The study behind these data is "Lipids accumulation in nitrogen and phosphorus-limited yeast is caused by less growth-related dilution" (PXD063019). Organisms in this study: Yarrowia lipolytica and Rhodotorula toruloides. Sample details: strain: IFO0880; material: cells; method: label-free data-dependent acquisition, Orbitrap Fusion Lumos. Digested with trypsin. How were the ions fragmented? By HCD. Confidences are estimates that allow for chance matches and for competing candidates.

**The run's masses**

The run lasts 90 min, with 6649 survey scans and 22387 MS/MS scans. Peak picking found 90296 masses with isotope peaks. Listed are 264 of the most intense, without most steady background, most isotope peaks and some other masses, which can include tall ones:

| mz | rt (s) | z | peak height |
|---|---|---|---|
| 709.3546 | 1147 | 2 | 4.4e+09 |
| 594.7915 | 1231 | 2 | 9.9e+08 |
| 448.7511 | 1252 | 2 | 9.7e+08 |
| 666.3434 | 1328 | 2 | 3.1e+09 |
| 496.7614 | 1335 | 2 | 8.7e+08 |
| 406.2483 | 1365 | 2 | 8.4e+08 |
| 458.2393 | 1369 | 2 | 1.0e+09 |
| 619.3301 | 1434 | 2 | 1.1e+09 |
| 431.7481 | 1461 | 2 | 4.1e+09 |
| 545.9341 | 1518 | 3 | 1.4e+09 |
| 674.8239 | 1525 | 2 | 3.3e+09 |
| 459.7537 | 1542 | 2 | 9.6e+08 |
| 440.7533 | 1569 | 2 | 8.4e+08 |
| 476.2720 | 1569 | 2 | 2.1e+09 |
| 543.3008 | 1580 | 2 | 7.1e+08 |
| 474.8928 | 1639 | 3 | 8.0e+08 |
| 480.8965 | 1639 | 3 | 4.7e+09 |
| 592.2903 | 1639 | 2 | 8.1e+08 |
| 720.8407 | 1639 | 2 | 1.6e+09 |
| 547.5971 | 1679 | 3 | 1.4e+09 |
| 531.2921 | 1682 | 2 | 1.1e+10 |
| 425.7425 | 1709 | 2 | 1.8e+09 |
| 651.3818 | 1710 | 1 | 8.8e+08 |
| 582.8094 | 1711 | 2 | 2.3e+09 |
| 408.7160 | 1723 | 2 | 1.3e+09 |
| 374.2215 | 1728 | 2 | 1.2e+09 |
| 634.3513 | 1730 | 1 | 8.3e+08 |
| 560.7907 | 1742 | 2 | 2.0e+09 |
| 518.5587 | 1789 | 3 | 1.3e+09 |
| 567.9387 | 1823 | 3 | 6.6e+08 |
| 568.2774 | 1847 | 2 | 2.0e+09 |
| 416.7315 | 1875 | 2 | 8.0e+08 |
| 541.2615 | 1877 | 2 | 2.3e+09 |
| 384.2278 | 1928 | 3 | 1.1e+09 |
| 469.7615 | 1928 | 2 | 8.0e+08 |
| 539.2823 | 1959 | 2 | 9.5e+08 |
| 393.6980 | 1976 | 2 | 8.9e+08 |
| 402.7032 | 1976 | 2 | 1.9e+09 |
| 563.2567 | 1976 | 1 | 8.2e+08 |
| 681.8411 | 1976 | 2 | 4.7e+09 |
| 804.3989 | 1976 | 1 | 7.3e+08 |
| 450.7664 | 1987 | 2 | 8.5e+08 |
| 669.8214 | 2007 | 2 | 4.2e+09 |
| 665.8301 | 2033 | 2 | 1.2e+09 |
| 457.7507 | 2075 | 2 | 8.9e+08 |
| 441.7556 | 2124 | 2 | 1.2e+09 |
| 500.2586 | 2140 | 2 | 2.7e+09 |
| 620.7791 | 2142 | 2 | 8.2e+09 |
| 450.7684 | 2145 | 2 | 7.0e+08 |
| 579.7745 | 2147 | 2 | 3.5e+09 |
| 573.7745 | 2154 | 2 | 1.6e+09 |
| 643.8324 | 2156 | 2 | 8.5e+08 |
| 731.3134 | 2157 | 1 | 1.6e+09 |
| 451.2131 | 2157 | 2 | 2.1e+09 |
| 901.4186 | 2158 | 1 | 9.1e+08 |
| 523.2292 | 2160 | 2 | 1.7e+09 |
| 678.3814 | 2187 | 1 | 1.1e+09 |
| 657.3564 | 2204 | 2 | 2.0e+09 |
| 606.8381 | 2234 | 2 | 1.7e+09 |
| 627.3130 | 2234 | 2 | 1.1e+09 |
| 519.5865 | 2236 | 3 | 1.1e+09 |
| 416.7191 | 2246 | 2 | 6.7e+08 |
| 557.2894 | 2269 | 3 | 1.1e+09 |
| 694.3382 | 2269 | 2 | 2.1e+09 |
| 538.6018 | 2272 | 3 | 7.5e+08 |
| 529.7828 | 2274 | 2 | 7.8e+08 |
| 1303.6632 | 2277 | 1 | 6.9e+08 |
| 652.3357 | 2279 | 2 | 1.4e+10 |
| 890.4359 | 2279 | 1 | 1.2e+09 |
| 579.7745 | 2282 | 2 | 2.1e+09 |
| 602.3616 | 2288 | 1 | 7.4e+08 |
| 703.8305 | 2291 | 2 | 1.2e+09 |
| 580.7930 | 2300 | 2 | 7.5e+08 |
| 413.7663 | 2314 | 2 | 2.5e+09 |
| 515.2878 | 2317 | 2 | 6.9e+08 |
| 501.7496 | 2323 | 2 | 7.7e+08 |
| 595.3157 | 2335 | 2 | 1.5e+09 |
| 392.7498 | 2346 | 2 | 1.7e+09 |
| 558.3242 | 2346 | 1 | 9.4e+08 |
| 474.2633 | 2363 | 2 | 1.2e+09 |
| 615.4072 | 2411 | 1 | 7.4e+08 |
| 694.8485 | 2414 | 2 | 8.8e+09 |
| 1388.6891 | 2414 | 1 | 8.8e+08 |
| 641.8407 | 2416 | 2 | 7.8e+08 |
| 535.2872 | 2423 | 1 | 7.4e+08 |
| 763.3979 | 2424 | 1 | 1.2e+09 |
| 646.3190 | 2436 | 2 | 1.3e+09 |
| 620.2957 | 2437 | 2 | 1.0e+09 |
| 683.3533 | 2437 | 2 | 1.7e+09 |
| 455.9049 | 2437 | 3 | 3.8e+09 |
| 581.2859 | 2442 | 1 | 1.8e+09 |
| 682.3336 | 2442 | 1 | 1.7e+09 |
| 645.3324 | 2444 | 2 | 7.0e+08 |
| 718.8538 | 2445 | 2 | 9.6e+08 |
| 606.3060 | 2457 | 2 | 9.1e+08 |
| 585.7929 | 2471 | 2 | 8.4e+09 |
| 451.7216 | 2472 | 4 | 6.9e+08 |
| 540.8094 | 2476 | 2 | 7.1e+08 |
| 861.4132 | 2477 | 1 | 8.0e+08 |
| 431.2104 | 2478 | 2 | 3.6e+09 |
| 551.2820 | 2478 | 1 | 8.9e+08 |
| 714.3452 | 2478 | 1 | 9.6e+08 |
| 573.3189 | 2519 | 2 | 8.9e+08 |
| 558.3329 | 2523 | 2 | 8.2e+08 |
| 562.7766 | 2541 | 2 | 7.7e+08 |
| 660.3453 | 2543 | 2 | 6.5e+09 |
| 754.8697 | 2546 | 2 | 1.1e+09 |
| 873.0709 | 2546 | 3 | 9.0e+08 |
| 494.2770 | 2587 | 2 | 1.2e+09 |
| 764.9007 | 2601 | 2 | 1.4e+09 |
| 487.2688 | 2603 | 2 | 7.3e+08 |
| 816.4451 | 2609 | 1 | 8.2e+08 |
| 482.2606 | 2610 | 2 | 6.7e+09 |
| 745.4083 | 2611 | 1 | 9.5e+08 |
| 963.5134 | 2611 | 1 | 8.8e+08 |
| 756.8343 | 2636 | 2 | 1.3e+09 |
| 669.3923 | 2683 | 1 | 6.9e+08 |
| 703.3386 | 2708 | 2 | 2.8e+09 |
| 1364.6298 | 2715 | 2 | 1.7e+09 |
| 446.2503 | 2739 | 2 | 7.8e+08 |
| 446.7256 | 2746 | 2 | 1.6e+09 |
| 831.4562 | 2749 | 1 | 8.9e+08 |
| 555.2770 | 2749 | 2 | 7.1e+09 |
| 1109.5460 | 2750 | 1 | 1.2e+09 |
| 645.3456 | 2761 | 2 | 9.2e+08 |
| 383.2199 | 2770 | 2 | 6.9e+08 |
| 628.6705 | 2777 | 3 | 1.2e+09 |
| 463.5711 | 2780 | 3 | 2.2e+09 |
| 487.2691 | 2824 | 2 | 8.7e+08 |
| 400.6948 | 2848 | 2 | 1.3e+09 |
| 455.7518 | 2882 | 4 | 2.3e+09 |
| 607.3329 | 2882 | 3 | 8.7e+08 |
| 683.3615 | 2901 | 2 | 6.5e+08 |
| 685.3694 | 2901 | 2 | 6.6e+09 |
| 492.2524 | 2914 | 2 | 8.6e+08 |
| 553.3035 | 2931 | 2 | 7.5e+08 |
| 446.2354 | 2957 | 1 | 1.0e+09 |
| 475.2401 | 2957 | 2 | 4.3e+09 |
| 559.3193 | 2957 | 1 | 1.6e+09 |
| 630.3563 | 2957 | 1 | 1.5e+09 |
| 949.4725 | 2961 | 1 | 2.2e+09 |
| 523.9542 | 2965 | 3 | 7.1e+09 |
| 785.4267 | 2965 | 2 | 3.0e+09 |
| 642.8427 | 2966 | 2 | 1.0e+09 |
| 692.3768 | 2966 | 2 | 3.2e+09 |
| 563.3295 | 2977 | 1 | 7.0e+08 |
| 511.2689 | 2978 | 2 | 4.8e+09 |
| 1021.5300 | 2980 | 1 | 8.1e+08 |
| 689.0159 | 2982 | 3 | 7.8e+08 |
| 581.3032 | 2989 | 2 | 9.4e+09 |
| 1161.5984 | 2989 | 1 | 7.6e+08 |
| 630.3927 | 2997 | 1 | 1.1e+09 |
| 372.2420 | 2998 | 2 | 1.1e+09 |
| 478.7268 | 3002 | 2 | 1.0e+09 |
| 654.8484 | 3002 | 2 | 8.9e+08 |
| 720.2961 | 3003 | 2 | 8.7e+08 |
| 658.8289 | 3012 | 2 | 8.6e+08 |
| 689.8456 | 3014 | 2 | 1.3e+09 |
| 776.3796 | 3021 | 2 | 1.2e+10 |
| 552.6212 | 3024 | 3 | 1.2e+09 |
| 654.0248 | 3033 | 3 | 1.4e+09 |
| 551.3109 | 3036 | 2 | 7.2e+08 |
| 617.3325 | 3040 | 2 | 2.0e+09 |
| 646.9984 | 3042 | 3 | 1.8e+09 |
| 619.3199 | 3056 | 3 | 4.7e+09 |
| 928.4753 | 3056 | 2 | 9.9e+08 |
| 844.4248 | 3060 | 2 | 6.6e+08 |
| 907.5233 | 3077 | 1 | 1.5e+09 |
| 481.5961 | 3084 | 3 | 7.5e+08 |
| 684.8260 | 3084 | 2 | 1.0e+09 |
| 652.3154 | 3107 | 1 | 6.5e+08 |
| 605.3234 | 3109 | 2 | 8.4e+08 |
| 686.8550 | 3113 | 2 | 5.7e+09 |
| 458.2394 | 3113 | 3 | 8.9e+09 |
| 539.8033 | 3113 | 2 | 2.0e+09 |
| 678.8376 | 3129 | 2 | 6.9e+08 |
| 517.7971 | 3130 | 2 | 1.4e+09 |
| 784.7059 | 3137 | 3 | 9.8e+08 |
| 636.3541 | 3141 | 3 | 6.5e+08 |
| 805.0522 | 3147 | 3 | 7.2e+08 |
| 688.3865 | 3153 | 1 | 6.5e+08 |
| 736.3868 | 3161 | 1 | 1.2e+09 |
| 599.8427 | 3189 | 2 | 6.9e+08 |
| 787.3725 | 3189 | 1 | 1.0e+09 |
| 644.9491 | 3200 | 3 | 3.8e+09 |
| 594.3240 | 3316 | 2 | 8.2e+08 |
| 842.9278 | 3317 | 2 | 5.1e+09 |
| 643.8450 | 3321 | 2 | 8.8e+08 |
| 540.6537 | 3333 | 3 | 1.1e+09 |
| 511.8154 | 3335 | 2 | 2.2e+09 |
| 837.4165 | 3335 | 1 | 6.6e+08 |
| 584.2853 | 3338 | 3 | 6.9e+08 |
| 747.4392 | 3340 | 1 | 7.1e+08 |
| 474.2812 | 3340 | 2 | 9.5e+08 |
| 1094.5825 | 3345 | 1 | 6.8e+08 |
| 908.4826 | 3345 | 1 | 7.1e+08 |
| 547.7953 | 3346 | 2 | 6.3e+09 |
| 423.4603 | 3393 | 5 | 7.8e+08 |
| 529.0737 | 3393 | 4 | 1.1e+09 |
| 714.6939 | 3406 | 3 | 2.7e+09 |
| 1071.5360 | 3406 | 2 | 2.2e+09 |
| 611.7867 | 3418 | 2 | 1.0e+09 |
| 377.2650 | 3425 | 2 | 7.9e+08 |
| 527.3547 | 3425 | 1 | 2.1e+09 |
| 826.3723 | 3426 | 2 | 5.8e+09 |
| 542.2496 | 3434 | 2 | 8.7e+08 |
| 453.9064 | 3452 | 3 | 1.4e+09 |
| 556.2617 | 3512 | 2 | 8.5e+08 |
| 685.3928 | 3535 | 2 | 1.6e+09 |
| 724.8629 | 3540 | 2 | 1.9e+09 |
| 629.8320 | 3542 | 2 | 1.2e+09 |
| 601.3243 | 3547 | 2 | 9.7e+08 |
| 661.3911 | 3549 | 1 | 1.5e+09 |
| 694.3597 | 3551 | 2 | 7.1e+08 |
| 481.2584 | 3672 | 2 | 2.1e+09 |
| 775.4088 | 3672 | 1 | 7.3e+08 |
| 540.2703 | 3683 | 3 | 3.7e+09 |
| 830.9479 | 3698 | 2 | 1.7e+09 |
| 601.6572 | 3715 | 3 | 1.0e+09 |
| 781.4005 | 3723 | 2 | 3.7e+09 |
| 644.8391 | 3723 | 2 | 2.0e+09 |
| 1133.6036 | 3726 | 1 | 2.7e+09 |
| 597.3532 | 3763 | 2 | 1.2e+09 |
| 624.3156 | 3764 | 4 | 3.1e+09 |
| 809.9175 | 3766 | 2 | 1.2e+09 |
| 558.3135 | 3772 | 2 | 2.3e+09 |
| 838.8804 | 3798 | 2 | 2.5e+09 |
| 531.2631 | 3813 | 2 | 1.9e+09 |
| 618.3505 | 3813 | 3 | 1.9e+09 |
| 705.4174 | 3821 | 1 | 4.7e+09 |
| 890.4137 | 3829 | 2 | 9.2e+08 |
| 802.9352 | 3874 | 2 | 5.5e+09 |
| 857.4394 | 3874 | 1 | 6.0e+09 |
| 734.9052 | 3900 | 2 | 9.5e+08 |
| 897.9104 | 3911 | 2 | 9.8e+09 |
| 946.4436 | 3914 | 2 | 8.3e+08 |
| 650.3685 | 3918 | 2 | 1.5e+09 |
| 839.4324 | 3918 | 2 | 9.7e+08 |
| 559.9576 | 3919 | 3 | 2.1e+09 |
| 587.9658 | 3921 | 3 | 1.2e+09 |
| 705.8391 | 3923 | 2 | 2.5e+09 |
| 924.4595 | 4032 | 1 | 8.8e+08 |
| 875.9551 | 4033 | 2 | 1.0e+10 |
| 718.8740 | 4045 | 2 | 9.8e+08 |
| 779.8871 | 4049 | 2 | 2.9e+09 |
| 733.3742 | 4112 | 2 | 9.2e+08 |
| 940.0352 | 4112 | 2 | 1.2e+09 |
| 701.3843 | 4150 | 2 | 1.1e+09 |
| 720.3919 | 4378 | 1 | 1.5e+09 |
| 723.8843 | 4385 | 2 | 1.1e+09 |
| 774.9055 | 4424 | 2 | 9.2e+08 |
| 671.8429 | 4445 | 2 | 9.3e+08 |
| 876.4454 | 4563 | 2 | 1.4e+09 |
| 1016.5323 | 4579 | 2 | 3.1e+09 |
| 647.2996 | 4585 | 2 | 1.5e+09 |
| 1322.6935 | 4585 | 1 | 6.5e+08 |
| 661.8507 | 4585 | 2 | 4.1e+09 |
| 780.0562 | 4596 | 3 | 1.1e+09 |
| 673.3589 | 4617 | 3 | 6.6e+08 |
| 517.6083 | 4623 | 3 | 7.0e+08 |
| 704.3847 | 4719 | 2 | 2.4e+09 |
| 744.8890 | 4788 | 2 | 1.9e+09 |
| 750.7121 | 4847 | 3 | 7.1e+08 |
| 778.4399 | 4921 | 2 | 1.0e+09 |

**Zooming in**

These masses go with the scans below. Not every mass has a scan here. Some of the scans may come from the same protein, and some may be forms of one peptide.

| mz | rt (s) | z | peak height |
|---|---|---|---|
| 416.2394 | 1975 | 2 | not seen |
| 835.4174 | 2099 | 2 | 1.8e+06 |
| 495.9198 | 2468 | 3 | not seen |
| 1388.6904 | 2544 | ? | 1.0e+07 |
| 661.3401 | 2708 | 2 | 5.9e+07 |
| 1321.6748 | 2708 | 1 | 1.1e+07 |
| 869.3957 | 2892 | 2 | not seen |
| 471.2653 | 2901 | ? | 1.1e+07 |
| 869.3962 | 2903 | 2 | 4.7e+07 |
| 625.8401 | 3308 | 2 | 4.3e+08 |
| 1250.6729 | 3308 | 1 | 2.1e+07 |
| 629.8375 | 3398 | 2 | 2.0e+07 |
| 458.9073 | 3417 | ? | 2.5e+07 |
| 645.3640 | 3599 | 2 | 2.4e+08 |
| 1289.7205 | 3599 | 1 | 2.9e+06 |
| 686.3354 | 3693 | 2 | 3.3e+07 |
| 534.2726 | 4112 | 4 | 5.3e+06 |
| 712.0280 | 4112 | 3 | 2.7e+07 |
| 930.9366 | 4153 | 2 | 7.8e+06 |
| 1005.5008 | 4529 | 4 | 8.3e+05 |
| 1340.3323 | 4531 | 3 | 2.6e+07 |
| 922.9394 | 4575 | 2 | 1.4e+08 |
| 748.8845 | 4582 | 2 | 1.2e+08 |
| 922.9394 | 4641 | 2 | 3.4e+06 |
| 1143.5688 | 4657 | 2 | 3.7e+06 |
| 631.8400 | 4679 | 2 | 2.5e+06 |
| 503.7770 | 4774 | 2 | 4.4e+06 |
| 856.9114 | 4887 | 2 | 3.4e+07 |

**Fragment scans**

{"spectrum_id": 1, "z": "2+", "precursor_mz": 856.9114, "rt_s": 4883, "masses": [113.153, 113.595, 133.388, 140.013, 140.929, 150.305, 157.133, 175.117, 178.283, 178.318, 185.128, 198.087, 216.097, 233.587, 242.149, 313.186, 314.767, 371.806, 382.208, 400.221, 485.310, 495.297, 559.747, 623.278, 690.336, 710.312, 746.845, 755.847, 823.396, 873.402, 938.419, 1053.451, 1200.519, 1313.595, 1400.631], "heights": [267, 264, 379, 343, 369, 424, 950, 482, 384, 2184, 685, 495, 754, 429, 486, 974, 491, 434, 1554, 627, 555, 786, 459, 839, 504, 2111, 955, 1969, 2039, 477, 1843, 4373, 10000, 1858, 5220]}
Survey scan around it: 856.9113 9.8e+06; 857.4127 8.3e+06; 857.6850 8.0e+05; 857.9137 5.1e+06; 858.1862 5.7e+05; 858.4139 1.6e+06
Assignments: 157.133 a2, 175.117 y1, 185.128 b2, 198.087 int QS-H2O, 216.097 int QS, 242.149 int LQ, 313.186 b3, 382.208 b4-H2O, 400.221 b4, 495.297 b5-H2O, 623.278 y5, 710.312 y6, 755.847 y13-H2O²⁺, 823.396 y7, 873.402 b8-NH3, 938.419 y8, 1053.451 y9, 1200.519 y10, 1313.595 y11, 1400.631 y12
Putative IDs:
  ALQSLFDDLSTSEMR, probability 0.99

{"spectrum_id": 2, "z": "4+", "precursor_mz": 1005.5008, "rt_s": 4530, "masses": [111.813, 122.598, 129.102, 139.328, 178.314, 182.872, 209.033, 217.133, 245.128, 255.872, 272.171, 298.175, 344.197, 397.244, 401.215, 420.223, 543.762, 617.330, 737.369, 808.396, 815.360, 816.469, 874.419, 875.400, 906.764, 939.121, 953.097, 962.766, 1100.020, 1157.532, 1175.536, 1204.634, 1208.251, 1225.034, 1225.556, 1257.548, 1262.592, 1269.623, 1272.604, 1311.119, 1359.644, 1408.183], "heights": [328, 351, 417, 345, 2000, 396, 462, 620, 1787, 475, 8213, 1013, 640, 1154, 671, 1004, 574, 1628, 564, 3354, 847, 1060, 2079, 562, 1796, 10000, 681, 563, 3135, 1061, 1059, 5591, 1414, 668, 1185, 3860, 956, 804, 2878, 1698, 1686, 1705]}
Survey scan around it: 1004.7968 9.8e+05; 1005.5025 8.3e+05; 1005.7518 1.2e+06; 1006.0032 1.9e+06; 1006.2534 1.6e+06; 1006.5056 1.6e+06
Assignments: 272.171 y2, 298.175 b3, 397.244 b4, 420.223 int PPPGA, 543.762 y10²⁺, 617.330 int PPPPLD, 816.469 b9, 874.419 y25³⁺, 875.400 y8-NH3, 906.764 y26³⁺, 939.121 y27³⁺, 1100.020 y21²⁺, 1157.532 y22²⁺, 1204.634 b13, 1208.251 y36³⁺, 1262.592 y24²⁺, 1311.119 y25²⁺, 1359.644 y26²⁺, 1408.183 y27²⁺
Putative IDs:
  SPIVPPPGAPYGAPPPPLDPYGRPPMDAGAPPPSSAYDPR, probability 0.90

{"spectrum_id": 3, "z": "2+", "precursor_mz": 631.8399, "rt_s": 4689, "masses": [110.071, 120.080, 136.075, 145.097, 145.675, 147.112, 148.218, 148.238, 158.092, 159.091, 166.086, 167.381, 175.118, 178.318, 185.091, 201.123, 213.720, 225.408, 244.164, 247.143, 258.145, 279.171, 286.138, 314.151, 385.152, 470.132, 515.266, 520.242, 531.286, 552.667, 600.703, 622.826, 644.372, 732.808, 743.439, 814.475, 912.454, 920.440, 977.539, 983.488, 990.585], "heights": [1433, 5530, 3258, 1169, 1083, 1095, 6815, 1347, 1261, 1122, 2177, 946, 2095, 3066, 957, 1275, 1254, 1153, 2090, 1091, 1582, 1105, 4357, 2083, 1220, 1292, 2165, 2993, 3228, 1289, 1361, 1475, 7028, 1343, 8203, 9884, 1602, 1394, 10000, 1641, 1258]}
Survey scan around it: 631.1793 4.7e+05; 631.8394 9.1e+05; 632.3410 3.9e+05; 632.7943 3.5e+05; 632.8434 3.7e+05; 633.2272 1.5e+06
Assignments: 136.075 imm. Y, 158.092 y1-NH3, 175.118 y1, 258.145 a3, 286.138 b3, 520.242 b5, 531.286 y4, 644.372 y5, 743.439 y6, 814.475 y7, 977.539 y8
Putative IDs:
  DGLYAVLNLER, probability 0.99

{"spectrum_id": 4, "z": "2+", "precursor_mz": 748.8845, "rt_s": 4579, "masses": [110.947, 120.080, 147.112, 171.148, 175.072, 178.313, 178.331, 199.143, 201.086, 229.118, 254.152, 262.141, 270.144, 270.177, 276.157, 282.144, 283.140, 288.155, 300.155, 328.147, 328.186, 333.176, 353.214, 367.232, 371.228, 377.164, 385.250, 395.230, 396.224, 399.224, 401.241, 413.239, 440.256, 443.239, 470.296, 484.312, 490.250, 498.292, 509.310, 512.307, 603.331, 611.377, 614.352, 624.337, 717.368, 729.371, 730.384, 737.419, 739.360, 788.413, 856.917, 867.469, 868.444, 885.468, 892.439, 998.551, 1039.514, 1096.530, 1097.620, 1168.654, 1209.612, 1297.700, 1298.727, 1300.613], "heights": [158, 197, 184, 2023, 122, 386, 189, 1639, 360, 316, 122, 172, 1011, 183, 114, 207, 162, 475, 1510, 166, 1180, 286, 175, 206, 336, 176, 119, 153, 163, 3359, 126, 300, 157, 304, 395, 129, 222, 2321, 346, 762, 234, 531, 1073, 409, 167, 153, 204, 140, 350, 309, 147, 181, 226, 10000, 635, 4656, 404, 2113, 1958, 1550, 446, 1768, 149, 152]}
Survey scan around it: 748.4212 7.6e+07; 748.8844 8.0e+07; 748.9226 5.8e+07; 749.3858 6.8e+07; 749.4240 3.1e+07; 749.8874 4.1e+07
Assignments: 120.080 imm. F, 147.112 y1, 175.072 b2, 270.144 b3-H2O, 276.157 y2, 288.155 b3, 333.176 y3, 401.241 b4, 440.256 b5-H2O, 614.352 y6, 729.371 y7, 892.439 y8, 1039.514 y9, 1096.530 y10, 1209.612 y11
Putative IDs:
  SSLLGFYDPAIGEK, probability 0.99
Looks chimeric with: VVEAVIPANLLDDK/2 at m/z 748.42, with 199.143 b2, 262.141 y2, 328.186 b3, 377.164 y3, 399.224 b4, 490.250 y4, 498.292 b5, 603.331 y5, 611.377 b6, 788.413 y7, 885.468 y8, 998.551 y9, 1097.620 y10, 1168.654 y11, 1297.700 y12

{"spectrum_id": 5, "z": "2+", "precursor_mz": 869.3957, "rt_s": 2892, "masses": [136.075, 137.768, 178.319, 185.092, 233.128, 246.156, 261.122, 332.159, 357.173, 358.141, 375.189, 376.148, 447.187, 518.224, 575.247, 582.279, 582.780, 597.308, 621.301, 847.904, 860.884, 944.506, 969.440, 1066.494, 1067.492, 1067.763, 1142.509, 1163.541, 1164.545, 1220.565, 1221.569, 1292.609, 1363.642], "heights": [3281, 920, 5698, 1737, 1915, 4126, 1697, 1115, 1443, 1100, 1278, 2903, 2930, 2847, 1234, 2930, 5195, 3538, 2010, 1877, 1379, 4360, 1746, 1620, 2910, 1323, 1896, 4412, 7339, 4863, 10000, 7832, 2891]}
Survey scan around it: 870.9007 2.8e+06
Assignments: 136.075 imm. Y, 185.092 a2, 246.156 y2, 332.159 int PYA, 358.141 b3-H2O, 376.148 b3, 447.187 b4, 518.224 b5, 575.247 b6, 582.279 y11²⁺, 621.301 y5, 860.884 precursor-NH3²⁺, 969.440 y9, 1066.494 y10, 1163.541 y11, 1220.565 y12
Putative IDs:
  DPYAAGPPGGYAPYDAR, probability 0.99

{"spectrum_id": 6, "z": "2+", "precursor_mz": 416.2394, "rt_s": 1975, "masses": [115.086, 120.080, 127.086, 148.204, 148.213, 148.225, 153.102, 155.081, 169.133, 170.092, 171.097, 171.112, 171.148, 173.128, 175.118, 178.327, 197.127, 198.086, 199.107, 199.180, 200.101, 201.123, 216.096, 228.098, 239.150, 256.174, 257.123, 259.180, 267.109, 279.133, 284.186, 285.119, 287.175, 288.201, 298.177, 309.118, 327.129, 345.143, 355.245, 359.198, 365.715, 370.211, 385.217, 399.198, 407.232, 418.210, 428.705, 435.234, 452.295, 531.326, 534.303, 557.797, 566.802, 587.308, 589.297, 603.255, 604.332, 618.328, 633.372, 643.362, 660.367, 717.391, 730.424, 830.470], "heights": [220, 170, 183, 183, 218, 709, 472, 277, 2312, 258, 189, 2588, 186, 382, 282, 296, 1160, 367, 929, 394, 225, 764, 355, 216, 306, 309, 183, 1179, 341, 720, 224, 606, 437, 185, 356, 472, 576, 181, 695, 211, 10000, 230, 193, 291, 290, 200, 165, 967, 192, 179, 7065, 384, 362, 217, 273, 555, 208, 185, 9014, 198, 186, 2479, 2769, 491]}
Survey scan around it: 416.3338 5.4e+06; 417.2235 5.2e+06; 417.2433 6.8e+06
Assignments: 169.133 int PV-CO, 171.112 a2, 197.127 int PV, 199.107 b2, 256.174 int VR, 279.133 y2, 298.177 b3, 355.245 int VVR, 365.715 y6²⁺, 407.232 precursor-H2O²⁺, 418.210 y3-NH3, 435.234 y3, 452.295 int PVVR, 534.303 y4, 633.372 y5, 730.424 y6
Putative IDs:
  TPVVRPY, probability 0.98

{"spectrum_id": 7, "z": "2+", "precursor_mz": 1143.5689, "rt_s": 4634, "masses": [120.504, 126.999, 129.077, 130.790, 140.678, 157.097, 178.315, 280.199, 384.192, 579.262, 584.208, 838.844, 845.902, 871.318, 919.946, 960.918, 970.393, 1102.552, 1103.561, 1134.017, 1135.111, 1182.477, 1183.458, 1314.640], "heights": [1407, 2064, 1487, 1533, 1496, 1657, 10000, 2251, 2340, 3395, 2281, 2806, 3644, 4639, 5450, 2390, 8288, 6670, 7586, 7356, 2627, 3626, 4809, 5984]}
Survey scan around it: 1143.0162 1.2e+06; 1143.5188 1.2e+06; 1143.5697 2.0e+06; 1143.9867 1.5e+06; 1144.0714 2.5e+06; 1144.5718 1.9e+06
Assignments: nothing assigned
Putative IDs: no confident match

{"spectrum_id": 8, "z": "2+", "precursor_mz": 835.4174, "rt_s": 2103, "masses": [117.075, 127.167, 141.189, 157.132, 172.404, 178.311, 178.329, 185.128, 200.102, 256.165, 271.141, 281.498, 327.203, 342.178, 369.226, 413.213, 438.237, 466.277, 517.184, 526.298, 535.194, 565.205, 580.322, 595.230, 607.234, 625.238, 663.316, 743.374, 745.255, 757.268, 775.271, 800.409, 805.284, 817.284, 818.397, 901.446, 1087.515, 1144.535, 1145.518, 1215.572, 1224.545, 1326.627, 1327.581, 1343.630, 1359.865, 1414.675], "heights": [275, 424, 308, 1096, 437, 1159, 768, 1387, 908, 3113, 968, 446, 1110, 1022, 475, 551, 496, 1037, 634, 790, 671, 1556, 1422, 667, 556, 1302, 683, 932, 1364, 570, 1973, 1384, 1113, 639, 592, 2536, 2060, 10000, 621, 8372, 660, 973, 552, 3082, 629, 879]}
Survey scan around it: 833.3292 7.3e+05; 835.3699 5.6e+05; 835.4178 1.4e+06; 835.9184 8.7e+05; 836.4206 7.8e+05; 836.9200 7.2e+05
Assignments: 157.132 a2, 185.128 b2, 200.102 int AQ, 256.165 b3, 271.141 int AAQ, 327.203 b4, 342.178 int AAQA, 369.226 y3, 438.237 b5-NH3, 466.277 y4, 526.298 b6, 580.322 y6, 663.316 y14-H2O²⁺, 743.374 y7, 800.409 y8, 901.446 y9, 1087.515 y11, 1144.535 y12, 1215.572 y13, 1343.630 y14, 1414.675 y15
Putative IDs:
  ALAAQAGGETGYGGPPPR, probability 0.99

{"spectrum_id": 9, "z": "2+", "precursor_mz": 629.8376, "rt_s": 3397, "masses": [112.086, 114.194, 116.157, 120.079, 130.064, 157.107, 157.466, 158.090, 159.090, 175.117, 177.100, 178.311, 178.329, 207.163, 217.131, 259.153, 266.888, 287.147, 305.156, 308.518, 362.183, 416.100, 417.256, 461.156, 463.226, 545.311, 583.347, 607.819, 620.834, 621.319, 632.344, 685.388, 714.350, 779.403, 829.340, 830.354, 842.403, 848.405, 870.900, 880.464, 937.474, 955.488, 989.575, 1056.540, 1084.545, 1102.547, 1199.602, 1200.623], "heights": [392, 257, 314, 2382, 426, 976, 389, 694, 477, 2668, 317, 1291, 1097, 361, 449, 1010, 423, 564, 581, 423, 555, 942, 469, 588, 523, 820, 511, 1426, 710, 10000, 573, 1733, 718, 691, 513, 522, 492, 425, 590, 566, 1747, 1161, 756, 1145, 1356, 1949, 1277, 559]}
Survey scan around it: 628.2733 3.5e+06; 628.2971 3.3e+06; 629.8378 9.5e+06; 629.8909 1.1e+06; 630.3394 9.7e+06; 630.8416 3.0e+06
Assignments: 112.086 imm. R-NH3, 120.079 imm. F, 157.107 y1-H2O, 158.090 y1-NH3, 175.117 y1, 287.147 b2-NH3, 305.156 y2-NH3, 362.183 y3-NH3, 417.256 b3, 463.226 y4-NH3, 545.311 b4, 620.834 precursor-H2O²⁺, 621.319 precursor-NH3²⁺, 632.344 b5, 714.350 y6, 779.403 b6, 842.403 y7, 880.464 b7, 937.474 b8, 955.488 y8, 1084.545 b9, 1102.547 y9
Putative IDs:
  RFLQSFTGFR, probability 0.99

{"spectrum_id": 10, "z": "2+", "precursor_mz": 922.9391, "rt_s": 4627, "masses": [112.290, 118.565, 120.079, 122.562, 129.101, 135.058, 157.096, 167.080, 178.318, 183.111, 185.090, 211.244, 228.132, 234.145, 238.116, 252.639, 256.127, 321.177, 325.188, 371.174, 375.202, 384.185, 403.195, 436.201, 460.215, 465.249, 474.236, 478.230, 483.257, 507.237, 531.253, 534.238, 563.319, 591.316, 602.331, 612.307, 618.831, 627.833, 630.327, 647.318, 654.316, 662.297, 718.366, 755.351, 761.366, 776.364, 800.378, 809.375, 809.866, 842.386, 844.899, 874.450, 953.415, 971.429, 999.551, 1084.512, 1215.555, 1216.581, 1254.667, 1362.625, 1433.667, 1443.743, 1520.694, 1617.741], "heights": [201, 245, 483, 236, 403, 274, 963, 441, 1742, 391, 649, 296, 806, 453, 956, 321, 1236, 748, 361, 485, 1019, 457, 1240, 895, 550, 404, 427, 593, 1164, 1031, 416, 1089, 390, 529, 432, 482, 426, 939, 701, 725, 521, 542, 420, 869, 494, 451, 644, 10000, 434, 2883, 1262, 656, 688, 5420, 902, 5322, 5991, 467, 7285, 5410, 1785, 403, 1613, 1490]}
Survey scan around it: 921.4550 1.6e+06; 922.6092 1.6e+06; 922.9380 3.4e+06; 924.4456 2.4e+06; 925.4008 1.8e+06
Assignments: 120.079 imm. F, 129.101 a2, 157.096 b2, 167.080 int PS-H2O, 185.090 int PS, 228.132 b3, 234.145 y2, 238.116 int APS-H2O, 256.127 int APS, 321.177 y3, 325.188 b4, 403.195 int PSAF, 436.201 y4, 465.249 b6-H2O, 483.257 b6, 507.237 y5, 534.238 y10-NH3²⁺, 602.331 a7, 612.307 b7-H2O, 630.327 b7, 647.318 int PSAFMI, 654.316 y6, 755.351 y7, 761.366 b8, 800.378 y15-H2O²⁺, 809.375 y15²⁺, 842.386 y8, 844.899 y16²⁺, 874.450 b9, 953.415 y9-H2O, 971.429 y9, 1084.512 y10, 1215.555 y11, 1362.625 y12, 1433.667 y13, 1520.694 y14, 1617.741 y15
Putative IDs:
  VGAPSAFMIESTFADSSK, probability 0.99

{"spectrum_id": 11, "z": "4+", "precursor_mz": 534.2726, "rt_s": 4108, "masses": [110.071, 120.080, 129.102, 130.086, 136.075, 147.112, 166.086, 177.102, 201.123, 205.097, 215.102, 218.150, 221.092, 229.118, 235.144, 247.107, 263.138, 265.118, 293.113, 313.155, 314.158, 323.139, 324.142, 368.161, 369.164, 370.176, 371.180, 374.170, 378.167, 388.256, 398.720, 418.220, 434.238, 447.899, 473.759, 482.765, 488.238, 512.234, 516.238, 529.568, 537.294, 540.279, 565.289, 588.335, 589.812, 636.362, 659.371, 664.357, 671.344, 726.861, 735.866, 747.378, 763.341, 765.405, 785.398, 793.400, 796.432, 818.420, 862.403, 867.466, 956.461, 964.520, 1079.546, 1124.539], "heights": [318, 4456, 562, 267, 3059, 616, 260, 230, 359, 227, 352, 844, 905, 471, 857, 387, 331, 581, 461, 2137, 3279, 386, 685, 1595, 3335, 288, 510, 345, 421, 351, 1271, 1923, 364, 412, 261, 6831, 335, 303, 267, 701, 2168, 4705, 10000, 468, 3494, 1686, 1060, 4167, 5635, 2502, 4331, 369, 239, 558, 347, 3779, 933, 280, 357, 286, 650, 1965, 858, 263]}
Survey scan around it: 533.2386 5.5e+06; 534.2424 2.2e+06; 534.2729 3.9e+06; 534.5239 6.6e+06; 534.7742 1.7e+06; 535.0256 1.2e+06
Assignments: 110.071 imm. H, 120.080 imm. F, 129.102 y1-H2O, 130.086 y1-NH3, 136.075 imm. Y, 147.112 y1, 177.102 int GF-CO, 201.123 y2-NH3, 205.097 int GF, 215.102 int VD, 218.150 y2, 229.118 int VE, 235.144 int YV-CO, 263.138 int YV, 265.118 int EY-CO, 293.113 int EY, 378.167 int YVD, 388.256 y4, 398.720 y8²⁺, 418.220 b4, 434.238 y9²⁺, 447.899 y13³⁺, 473.759 y10-H2O²⁺, 482.765 y10²⁺, 537.294 a5, 540.279 y11²⁺, 565.289 b5, 588.335 y6, 589.812 y12²⁺, 636.362 a6, 659.371 y7, 664.357 b6, 671.344 y13²⁺, 726.861 y14-H2O²⁺, 735.866 y14²⁺, 765.405 a7, 785.398 y15²⁺, 793.400 b7, 796.432 y8, 867.466 y9, 956.461 b8, 964.520 y10, 1079.546 y11
Putative IDs:
  RGFGFVEYVDPAHAAEAVAK, probability 0.99

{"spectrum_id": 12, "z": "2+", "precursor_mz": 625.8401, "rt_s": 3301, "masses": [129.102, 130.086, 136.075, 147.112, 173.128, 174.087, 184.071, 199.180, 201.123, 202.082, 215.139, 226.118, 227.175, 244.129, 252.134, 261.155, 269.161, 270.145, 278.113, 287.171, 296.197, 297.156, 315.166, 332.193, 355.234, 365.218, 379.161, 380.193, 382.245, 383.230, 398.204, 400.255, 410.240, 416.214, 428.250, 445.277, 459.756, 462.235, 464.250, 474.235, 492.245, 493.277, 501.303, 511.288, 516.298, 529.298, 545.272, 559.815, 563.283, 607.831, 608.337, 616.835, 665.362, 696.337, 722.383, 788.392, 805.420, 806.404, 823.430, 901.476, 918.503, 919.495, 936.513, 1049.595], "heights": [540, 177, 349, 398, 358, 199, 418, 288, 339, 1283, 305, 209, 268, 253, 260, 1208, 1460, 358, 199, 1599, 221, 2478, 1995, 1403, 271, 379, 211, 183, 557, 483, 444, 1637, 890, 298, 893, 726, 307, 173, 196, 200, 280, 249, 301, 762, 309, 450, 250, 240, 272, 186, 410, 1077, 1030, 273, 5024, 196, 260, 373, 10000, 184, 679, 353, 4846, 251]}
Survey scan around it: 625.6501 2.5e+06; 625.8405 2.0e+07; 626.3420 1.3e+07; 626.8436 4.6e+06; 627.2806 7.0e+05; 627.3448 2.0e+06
Assignments: 129.102 y1-H2O, 130.086 y1-NH3, 136.075 imm. Y, 147.112 y1, 173.128 int SL-CO, 174.087 a3, 184.071 b3-H2O, 199.180 int LL-CO, 201.123 int SL, 202.082 b3, 215.139 int LT, 227.175 int LL, 244.129 y2-NH3, 261.155 y2, 278.113 int GGY, 287.171 a4, 297.156 b4-H2O, 315.166 b4, 332.193 y3, 379.161 int TGGY, 400.255 a5, 410.240 b5-H2O, 428.250 b5, 445.277 y4, 459.756 y9-H2O²⁺, 462.235 int YLAN, 501.303 a6, 511.288 b6-H2O, 516.298 y10-H2O²⁺, 529.298 b6, 559.815 y11-H2O²⁺, 608.337 y5, 616.835 precursor-H2O²⁺, 665.362 y6, 722.383 y7, 788.392 b9-H2O, 805.420 y8-H2O, 806.404 b9, 823.430 y8, 901.476 b10-H2O, 918.503 y9-H2O, 919.495 b10, 936.513 y9, 1049.595 y10
Putative IDs:
  GGSLLTGGYLANK, probability 0.99

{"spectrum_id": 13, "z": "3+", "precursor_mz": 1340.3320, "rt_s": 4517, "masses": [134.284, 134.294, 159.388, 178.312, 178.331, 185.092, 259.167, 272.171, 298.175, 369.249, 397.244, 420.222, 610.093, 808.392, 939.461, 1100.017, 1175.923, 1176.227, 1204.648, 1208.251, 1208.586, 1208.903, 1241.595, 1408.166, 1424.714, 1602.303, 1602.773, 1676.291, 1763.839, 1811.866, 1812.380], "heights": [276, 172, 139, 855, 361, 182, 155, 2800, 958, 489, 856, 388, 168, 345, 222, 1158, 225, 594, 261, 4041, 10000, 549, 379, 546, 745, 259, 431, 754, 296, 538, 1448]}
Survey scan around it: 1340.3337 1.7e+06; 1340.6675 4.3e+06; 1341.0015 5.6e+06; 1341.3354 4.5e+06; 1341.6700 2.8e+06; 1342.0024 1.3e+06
The same neutral mass as scan 2, in a different charge state and at about the same time. Recurring here: that scan's b3, b4, y2, y21²⁺ and y27²⁺.
Assignments: 185.092 b2, 272.171 y2, 298.175 b3, 369.249 a4, 397.244 b4, 420.222 int PPPGA, 1100.017 y21²⁺, 1408.166 y27²⁺, 1811.866 y36²⁺, 1812.380 y36²⁺ iso1
Putative IDs:
  SPIVPPPGAPYGAPPPPLDPYGRPPMDAGAPPPSSAYDPR, probability 0.60

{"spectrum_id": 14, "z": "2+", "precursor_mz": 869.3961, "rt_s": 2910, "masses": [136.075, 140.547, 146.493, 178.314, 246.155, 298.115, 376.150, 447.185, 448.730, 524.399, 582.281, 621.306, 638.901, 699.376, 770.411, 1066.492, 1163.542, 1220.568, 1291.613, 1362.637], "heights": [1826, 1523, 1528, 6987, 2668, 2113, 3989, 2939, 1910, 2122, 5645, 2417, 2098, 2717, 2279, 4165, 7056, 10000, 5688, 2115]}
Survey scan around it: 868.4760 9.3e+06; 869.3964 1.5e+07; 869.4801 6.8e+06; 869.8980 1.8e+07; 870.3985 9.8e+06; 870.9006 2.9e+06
Same precursor as scan 5 and at about the same time. Recurring here: that scan's b3, b4, y2, y5, y10, y11, y11²⁺ and y12.
Assignments: 136.075 imm. Y, 246.155 y2, 376.150 b3, 447.185 b4, 582.281 y11²⁺, 621.306 y5, 1066.492 y10, 1163.542 y11, 1220.568 y12, 1291.613 y13, 1362.637 y14
Putative IDs:
  DPYAAGPPGGYAPYDAR, probability 0.90

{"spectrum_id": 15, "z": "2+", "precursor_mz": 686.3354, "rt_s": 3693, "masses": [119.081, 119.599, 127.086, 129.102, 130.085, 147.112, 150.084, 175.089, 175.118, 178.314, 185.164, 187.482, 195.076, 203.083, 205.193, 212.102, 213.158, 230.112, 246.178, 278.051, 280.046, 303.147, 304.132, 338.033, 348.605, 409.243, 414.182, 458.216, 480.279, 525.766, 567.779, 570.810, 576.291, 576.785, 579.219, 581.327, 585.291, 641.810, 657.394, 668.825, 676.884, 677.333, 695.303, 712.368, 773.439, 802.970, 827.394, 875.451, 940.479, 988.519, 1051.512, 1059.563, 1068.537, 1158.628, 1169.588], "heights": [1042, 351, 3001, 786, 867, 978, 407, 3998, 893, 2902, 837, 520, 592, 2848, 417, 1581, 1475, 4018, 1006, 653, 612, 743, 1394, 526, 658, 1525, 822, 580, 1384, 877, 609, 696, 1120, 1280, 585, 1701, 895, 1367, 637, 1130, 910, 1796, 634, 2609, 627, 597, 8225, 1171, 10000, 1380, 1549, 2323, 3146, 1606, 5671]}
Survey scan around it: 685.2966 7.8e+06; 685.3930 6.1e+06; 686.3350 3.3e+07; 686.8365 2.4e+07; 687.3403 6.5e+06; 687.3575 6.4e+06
Assignments: 129.102 y1-H2O, 130.085 y1-NH3, 147.112 y1, 175.089 a2, 203.083 b2, 212.102 int TQ-H2O, 230.112 int TQ, 246.178 y2, 304.132 b3, 409.243 y3, 414.182 b4-H2O, 480.279 y4, 525.766 y9-H2O²⁺, 576.291 y10-H2O²⁺, 576.785 y10-NH3²⁺, 581.327 y5, 585.291 y10²⁺, 641.810 y11-H2O²⁺, 677.333 precursor-H2O²⁺, 712.368 y6, 827.394 y7, 940.479 y8, 1051.512 y9-NH3, 1068.537 y9, 1169.588 y10
Putative IDs:
  AMTQLDMTAYVK, probability 0.99

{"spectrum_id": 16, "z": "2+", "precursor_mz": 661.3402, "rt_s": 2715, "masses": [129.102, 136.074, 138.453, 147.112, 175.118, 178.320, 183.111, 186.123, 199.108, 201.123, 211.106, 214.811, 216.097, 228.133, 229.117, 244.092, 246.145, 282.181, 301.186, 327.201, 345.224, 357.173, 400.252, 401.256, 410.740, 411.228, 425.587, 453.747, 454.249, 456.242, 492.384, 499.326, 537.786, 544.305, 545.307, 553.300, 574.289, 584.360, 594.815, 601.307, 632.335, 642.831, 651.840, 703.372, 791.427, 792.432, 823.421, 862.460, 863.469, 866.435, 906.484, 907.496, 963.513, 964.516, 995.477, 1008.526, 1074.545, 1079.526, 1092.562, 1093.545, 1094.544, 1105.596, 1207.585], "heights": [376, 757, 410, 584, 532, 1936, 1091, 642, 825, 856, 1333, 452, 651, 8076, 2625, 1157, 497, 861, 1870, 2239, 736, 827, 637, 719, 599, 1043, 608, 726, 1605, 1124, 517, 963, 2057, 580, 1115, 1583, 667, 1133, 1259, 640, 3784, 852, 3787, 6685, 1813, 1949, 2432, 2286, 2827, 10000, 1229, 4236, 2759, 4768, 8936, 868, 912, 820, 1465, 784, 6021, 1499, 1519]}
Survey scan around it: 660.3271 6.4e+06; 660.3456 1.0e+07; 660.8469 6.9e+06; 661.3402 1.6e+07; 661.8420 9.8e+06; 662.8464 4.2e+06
Assignments: 136.074 imm. Y, 175.118 y1, 211.106 b2-NH3, 228.133 b2, 327.201 b3, 345.224 y3, 456.242 b4, 545.307 y5, 632.335 y6, 703.372 y7, 866.435 y8, 995.477 y9, 1094.544 y10
Putative IDs:
  LNVEYASAEAVR, probability 0.99
Looks chimeric with: LDQTAEYVVGPK/2 at m/z 660.35, with 147.112 y1, 229.117 b2, 301.186 y3, 357.173 b3, 400.252 y4, 499.326 y5, 791.427 y7, 862.460 y8, 963.513 y9

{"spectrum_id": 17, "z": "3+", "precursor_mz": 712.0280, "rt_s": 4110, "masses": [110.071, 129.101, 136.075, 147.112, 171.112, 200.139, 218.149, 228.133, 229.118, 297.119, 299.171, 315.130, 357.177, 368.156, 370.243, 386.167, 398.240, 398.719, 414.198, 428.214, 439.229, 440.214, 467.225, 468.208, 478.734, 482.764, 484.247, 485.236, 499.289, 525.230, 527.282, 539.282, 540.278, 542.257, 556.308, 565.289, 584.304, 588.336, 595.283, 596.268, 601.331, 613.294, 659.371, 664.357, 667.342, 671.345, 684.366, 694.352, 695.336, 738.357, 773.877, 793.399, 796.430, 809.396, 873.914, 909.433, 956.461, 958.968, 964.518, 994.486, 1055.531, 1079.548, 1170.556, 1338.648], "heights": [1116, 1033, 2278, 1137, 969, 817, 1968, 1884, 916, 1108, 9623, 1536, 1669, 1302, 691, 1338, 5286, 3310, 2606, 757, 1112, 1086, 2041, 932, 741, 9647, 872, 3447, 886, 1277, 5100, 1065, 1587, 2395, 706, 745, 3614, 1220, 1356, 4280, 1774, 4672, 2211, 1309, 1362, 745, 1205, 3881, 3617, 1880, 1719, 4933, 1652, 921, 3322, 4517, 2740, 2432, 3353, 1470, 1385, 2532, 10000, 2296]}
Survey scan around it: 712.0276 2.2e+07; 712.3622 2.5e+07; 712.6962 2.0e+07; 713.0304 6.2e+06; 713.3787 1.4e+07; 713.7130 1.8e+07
Same neutral mass as scan 11, at another charge and at about the same time. The peaks in common include that scan's y7, y8, y8²⁺, y10, y10²⁺, y11, y11²⁺ and y13²⁺.
Assignments: 110.071 imm. H, 129.101 y1-H2O, 136.075 imm. Y, 147.112 y1, 171.112 int AV, 200.139 y2-H2O, 218.149 y2, 229.118 int VE, 370.243 y4-H2O, 398.719 y8²⁺, 478.734 b8²⁺, 482.764 y10²⁺, 499.289 y5-H2O, 540.278 y11²⁺, 565.289 b5, 588.336 y6, 659.371 y7, 664.357 b6, 671.345 y13²⁺, 738.357 b13²⁺, 773.877 b14²⁺, 793.399 b7, 796.430 y8, 809.396 b15²⁺, 873.914 b16²⁺, 909.433 b17²⁺, 956.461 b8, 958.968 b18²⁺, 964.518 y10, 994.486 b19²⁺, 1055.531 b9, 1079.548 y11, 1170.556 b10, 1338.648 b12
Putative IDs:
  RGFGFVEYVDPAHAAEAVAK, probability 0.99

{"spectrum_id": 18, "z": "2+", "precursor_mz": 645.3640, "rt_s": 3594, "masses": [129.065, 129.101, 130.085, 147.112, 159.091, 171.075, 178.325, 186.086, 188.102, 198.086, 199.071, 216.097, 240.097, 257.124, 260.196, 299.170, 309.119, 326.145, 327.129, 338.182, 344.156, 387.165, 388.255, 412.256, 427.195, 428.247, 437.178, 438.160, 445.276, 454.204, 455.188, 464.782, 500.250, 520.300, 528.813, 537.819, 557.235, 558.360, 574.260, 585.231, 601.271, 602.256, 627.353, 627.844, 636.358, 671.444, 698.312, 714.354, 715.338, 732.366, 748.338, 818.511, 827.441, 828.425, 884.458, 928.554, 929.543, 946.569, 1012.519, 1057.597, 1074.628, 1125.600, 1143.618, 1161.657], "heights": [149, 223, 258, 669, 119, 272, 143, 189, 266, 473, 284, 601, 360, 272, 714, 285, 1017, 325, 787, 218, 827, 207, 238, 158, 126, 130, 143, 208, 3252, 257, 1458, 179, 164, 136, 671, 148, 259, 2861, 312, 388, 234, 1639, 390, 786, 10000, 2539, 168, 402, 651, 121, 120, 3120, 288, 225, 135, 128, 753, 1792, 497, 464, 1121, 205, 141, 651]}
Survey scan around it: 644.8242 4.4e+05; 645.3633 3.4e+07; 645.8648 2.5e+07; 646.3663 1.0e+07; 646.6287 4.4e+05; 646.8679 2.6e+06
Assignments: 129.101 y1-H2O, 130.085 y1-NH3, 147.112 y1, 186.086 int GQ, 188.102 a2, 198.086 b2-H2O, 199.071 b2-NH3, 216.097 b2, 257.124 int QQ, 260.196 y2, 299.170 int LGQ, 326.145 b3-H2O, 327.129 b3-NH3, 344.156 b3, 388.255 y3, 412.256 int LLGQ, 428.247 y4-NH3, 445.276 y4, 454.204 b4-H2O, 455.188 b4-NH3, 537.819 y9²⁺, 558.360 y5, 601.271 b5-H2O, 602.256 b5-NH3, 636.358 precursor-H2O²⁺, 671.444 y6, 714.354 b6-H2O, 715.338 b6-NH3, 732.366 b6, 818.511 y7, 827.441 b7-H2O, 828.425 b7-NH3, 884.458 b8-H2O, 929.543 y8-NH3, 946.569 y8, 1012.519 b9-H2O, 1057.597 y9-NH3, 1074.628 y9, 1125.600 b10-H2O, 1143.618 b10, 1161.657 y10
Putative IDs:
  QSQQFLLGQIK, probability 0.99

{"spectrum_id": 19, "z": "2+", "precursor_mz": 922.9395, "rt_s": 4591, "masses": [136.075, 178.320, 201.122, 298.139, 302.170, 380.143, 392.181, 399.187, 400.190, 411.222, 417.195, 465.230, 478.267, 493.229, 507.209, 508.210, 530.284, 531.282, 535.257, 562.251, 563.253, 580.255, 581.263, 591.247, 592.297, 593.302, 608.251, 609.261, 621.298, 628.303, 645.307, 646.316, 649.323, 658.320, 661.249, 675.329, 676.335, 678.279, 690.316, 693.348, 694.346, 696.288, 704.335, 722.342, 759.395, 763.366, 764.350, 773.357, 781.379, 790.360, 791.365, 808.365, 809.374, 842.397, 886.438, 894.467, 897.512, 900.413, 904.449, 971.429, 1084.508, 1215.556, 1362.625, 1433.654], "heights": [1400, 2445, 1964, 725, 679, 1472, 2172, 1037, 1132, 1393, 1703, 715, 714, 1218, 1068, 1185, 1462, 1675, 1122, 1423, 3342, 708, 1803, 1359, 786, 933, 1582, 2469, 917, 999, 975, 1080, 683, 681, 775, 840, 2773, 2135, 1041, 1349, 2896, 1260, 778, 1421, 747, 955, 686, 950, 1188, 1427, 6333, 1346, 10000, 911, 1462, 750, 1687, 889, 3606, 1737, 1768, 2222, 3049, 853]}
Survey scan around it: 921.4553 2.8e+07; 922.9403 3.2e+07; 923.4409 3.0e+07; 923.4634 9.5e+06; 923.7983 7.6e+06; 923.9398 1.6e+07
The same precursor as scan 10. The peaks in common include that scan's y8, y9, y10, y11, y12, y13 and y15²⁺.
Assignments: 809.374 y15²⁺, 842.397 y8, 971.429 y9, 1084.508 y10, 1215.556 y11, 1362.625 y12, 1433.654 y13
Putative IDs:
  VGAPSAFMIESTFADSSK, probability 0.90

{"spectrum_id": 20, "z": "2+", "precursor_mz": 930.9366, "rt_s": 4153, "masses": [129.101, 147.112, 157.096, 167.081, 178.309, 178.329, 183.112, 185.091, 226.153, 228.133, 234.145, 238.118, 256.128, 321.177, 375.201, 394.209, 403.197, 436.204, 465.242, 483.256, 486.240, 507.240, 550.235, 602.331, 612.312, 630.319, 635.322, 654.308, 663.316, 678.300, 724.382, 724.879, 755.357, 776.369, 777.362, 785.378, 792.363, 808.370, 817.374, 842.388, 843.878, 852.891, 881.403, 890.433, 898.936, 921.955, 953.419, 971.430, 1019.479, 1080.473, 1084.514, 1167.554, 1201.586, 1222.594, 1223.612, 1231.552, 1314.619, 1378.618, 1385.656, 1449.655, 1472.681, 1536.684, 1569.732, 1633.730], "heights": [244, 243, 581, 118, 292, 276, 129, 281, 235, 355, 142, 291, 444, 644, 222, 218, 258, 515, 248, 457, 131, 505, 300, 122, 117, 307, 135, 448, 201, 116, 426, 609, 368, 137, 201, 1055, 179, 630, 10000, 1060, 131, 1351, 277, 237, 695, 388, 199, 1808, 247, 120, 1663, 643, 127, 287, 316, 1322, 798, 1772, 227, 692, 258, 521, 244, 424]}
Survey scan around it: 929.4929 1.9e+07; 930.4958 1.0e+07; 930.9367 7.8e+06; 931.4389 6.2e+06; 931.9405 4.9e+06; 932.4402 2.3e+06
Against scan 19, this peptide measures about 15.99 Da heavier. The peaks in common include scan 19's y8, y9 and y10. Shifted by that mass, divided by the ion's charge: that scan's y11 to 1231.552, y12 to 1378.618, y13 to 1449.655, y15²⁺ to 817.374.
Assignments: 129.101 a2, 147.112 y1, 157.096 b2, 167.081 int PS-H2O, 185.091 int PS, 228.133 b3, 234.145 y2, 238.118 int APS-H2O, 256.128 int APS, 321.177 y3, 394.209 b5-H2O, 403.197 int PSAF, 436.204 y4, 465.242 b6-H2O, 483.256 b6, 507.240 y5, 550.235 int PSAFM(+15.99), 602.331 a7, 612.312 b7-H2O, 630.319 b7, 654.308 y6, 663.316 int PSAFM(+15.99)I, 755.357 y7, 777.362 b8, 785.378 y15-CH4SO²⁺, 808.370 y15-H2O²⁺, 817.374 y15²⁺, 842.388 y8, 852.891 y16²⁺, 881.403 y17²⁺, 898.936 precursor-CH4SO²⁺, 953.419 y9-H2O, 971.430 y9, 1019.479 b10, 1084.514 y10, 1167.554 y11-CH4SO, 1231.552 y11, 1314.619 y12-CH4SO, 1378.618 y12, 1385.656 y13-CH4SO, 1449.655 y13, 1472.681 y14-CH4SO, 1536.684 y14, 1569.732 y15-CH4SO, 1633.730 y15
Putative IDs:
  VGAPSAFM(+15.99)IESTFADSSK, probability 0.99

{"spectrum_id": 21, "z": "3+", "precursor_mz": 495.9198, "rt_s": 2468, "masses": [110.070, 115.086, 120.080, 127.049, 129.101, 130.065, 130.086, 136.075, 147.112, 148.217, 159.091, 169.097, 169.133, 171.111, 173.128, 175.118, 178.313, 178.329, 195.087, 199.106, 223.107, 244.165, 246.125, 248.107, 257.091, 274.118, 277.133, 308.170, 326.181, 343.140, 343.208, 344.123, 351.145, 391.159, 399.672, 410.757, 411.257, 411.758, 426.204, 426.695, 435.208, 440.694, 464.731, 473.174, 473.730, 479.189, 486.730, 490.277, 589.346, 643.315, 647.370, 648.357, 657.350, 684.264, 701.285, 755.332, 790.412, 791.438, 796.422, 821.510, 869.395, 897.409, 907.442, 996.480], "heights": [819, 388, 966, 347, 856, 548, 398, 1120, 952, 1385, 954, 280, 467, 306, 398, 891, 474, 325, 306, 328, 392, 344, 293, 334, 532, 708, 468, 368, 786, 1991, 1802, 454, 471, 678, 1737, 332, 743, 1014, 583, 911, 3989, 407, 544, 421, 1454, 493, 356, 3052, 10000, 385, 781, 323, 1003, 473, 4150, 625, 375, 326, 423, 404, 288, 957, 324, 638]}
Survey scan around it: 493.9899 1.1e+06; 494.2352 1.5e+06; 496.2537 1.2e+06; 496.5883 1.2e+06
Assignments: 120.080 imm. F, 169.097 int PA, 175.118 y1, 326.181 y3-NH3, 343.208 y3, 351.145 b6²⁺, 391.159 b7-NH3²⁺, 399.672 b7²⁺, 440.694 b8-NH3²⁺, 490.277 y4, 589.346 y5, 657.350 y11²⁺, 684.264 b6-NH3, 701.285 b6, 897.409 b8, 996.480 b9
Putative IDs:
  GDEERNPVVFPAR, probability 0.99

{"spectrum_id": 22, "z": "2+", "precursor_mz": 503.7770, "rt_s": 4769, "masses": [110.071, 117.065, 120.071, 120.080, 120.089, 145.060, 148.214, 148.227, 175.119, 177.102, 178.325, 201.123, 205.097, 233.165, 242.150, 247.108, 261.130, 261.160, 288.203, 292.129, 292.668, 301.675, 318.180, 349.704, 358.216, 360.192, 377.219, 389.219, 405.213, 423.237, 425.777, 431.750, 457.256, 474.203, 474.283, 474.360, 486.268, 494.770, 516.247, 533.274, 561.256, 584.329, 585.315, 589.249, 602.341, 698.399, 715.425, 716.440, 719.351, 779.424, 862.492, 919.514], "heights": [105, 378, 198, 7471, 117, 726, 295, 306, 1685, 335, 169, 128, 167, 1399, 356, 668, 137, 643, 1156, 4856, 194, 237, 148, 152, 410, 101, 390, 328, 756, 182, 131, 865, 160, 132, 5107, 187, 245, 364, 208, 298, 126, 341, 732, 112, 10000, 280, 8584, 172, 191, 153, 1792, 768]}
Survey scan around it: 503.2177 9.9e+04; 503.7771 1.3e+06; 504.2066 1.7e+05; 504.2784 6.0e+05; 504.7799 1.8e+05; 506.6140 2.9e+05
Assignments: 117.065 a2, 120.080 imm. F, 145.060 b2, 175.119 y1, 177.102 int GF-CO, 205.097 int GF, 233.165 int FL-CO, 242.150 int LQ, 261.160 int FL, 288.203 y2, 292.129 b3, 301.675 y4²⁺, 318.180 int GFL, 349.704 y5-NH3²⁺, 358.216 y5²⁺, 377.219 a4, 389.219 int FLQ, 405.213 b4, 423.237 y6-NH3²⁺, 431.750 y6²⁺, 457.256 y3-NH3, 474.283 y3, 494.770 precursor-H2O²⁺, 516.247 b5-NH3, 533.274 b5, 584.329 y4-H2O, 585.315 y4-NH3, 602.341 y4, 698.399 y5-NH3, 715.425 y5, 719.351 b6, 862.492 y6, 919.514 y7
Putative IDs:
  SGFLQWLR, probability 0.99

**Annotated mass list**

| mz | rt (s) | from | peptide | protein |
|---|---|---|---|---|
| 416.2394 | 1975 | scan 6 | TPVVRPY | Salivary gland secretion 1 (A0A2S9ZXW8) |
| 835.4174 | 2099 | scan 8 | ALAAQAGGETGYGGPPPR | BY PROTMAP: gi|342320997|gb|EGU12935.1| Rnp24p [Rhodotorula glutinis ATCC 204091] (A0A0K3CIH6) |
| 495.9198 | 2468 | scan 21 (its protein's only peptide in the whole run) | GDEERNPVVFPAR | RHTO0S02e09406g1_1 (A0A061AIQ5) (rests on one peptide) |
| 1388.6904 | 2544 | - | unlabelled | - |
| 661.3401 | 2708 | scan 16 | LNVEYASAEAVR | BY PROTMAP: gi|342320997|gb|EGU12935.1| Rnp24p [Rhodotorula glutinis ATCC 204091] (A0A0K3CIH6) |
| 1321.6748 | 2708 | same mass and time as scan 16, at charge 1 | LNVEYASAEAVR | BY PROTMAP: gi|342320997|gb|EGU12935.1| Rnp24p [Rhodotorula glutinis ATCC 204091] (A0A0K3CIH6) |
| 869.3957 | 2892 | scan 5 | DPYAAGPPGGYAPYDAR | RHTO0S02e06788g1_1 (A0A061AI23) |
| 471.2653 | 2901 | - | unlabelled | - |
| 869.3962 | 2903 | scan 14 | DPYAAGPPGGYAPYDAR | RHTO0S02e06788g1_1 (A0A061AI23) |
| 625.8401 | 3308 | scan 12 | GGSLLTGGYLANK | RHTO0S02e06788g1_1 (A0A061AI23) |
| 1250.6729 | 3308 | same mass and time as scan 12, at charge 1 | GGSLLTGGYLANK | RHTO0S02e06788g1_1 (A0A061AI23) |
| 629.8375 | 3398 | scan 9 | RFLQSFTGFR | Peptide hydrolase (A0A0K3CF20) |
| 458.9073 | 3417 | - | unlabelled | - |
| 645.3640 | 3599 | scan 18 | QSQQFLLGQIK | Peptide hydrolase (A0A0K3CF20) |
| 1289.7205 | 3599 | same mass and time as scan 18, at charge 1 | QSQQFLLGQIK | Peptide hydrolase (A0A0K3CF20) |
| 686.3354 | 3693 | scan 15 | AMTQLDMTAYVK | Peptide hydrolase (A0A0K3CF20) |
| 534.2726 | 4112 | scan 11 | RGFGFVEYVDPAHAAEAVAK | RHTO0S02e06788g1_1 (A0A061AI23) |
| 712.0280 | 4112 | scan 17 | RGFGFVEYVDPAHAAEAVAK | RHTO0S02e06788g1_1 (A0A061AI23) |
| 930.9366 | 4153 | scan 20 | VGAPSAFM(+15.99)IESTFADSSK | Peptide hydrolase (A0A0K3CF20) |
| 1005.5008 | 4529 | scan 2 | SPIVPPPGAPYGAPPPPLDPYGRPPMDAGAPPPSSAYDPR | RHTO0S02e06788g1_1 (A0A061AI23) |
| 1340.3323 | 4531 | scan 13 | SPIVPPPGAPYGAPPPPLDPYGRPPMDAGAPPPSSAYDPR (uncertain) | RHTO0S02e06788g1_1 (A0A061AI23), if the peptide is right |
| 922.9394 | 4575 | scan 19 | VGAPSAFMIESTFADSSK | Peptide hydrolase (A0A0K3CF20) |
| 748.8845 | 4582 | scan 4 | SSLLGFYDPAIGEK | RHTO0S01e03444g1_1 (A0A061ADI5) |
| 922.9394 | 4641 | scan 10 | VGAPSAFMIESTFADSSK | Peptide hydrolase (A0A0K3CF20) |
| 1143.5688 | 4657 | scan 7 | unlabelled | - |
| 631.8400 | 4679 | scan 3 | DGLYAVLNLER | RHTO0S01e03444g1_1 (A0A061ADI5) |
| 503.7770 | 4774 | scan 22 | SGFLQWLR | Salivary gland secretion 1 (A0A2S9ZXW8) |
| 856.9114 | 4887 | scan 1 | ALQSLFDDLSTSEMR | Peptide hydrolase (A0A0K3CF20) |

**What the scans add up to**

- Scans 1, 9, 10, 15, 18, 19 and 20: 5 peptides of Peptide hydrolase (FGENESH: predicted gene_6.336, A0A0K3CF20). These scans cover residues 138-162, 173-183, 306-317 and 369-386 of its 783 residues.
- Scans 2, 5, 11, 12, 14 and 17: 4 peptides of RHTO0S02e06788g1_1 (RHTO0S_02e06788g, A0A061AI23). These scans cover residues 133-145, 176-195, 390-429 and 485-501 of its 529 residues. Scan 13 may belong here too.
- Scans 3 and 4: 2 peptides of RHTO0S01e03444g1_1 (RHTO0S_01e03444g, A0A061ADI5). These scans cover residues 48-58 and 561-574 of its 612 residues.
- Scans 6 and 22: 2 peptides of Salivary gland secretion 1 (AAT19DRAFT_10763, A0A2S9ZXW8). These scans cover residues 305-311 and 590-597 of its 669 residues.
- Scans 8 and 16: 2 peptides of BY PROTMAP: gi|342320997|gb|EGU12935.1| Rnp24p [Rhodotorula glutinis ATCC 204091] (FGENESH: predicted gene_5.437, A0A0K3CIH6). These scans cover residues 442-453 and 511-528 of its 581 residues.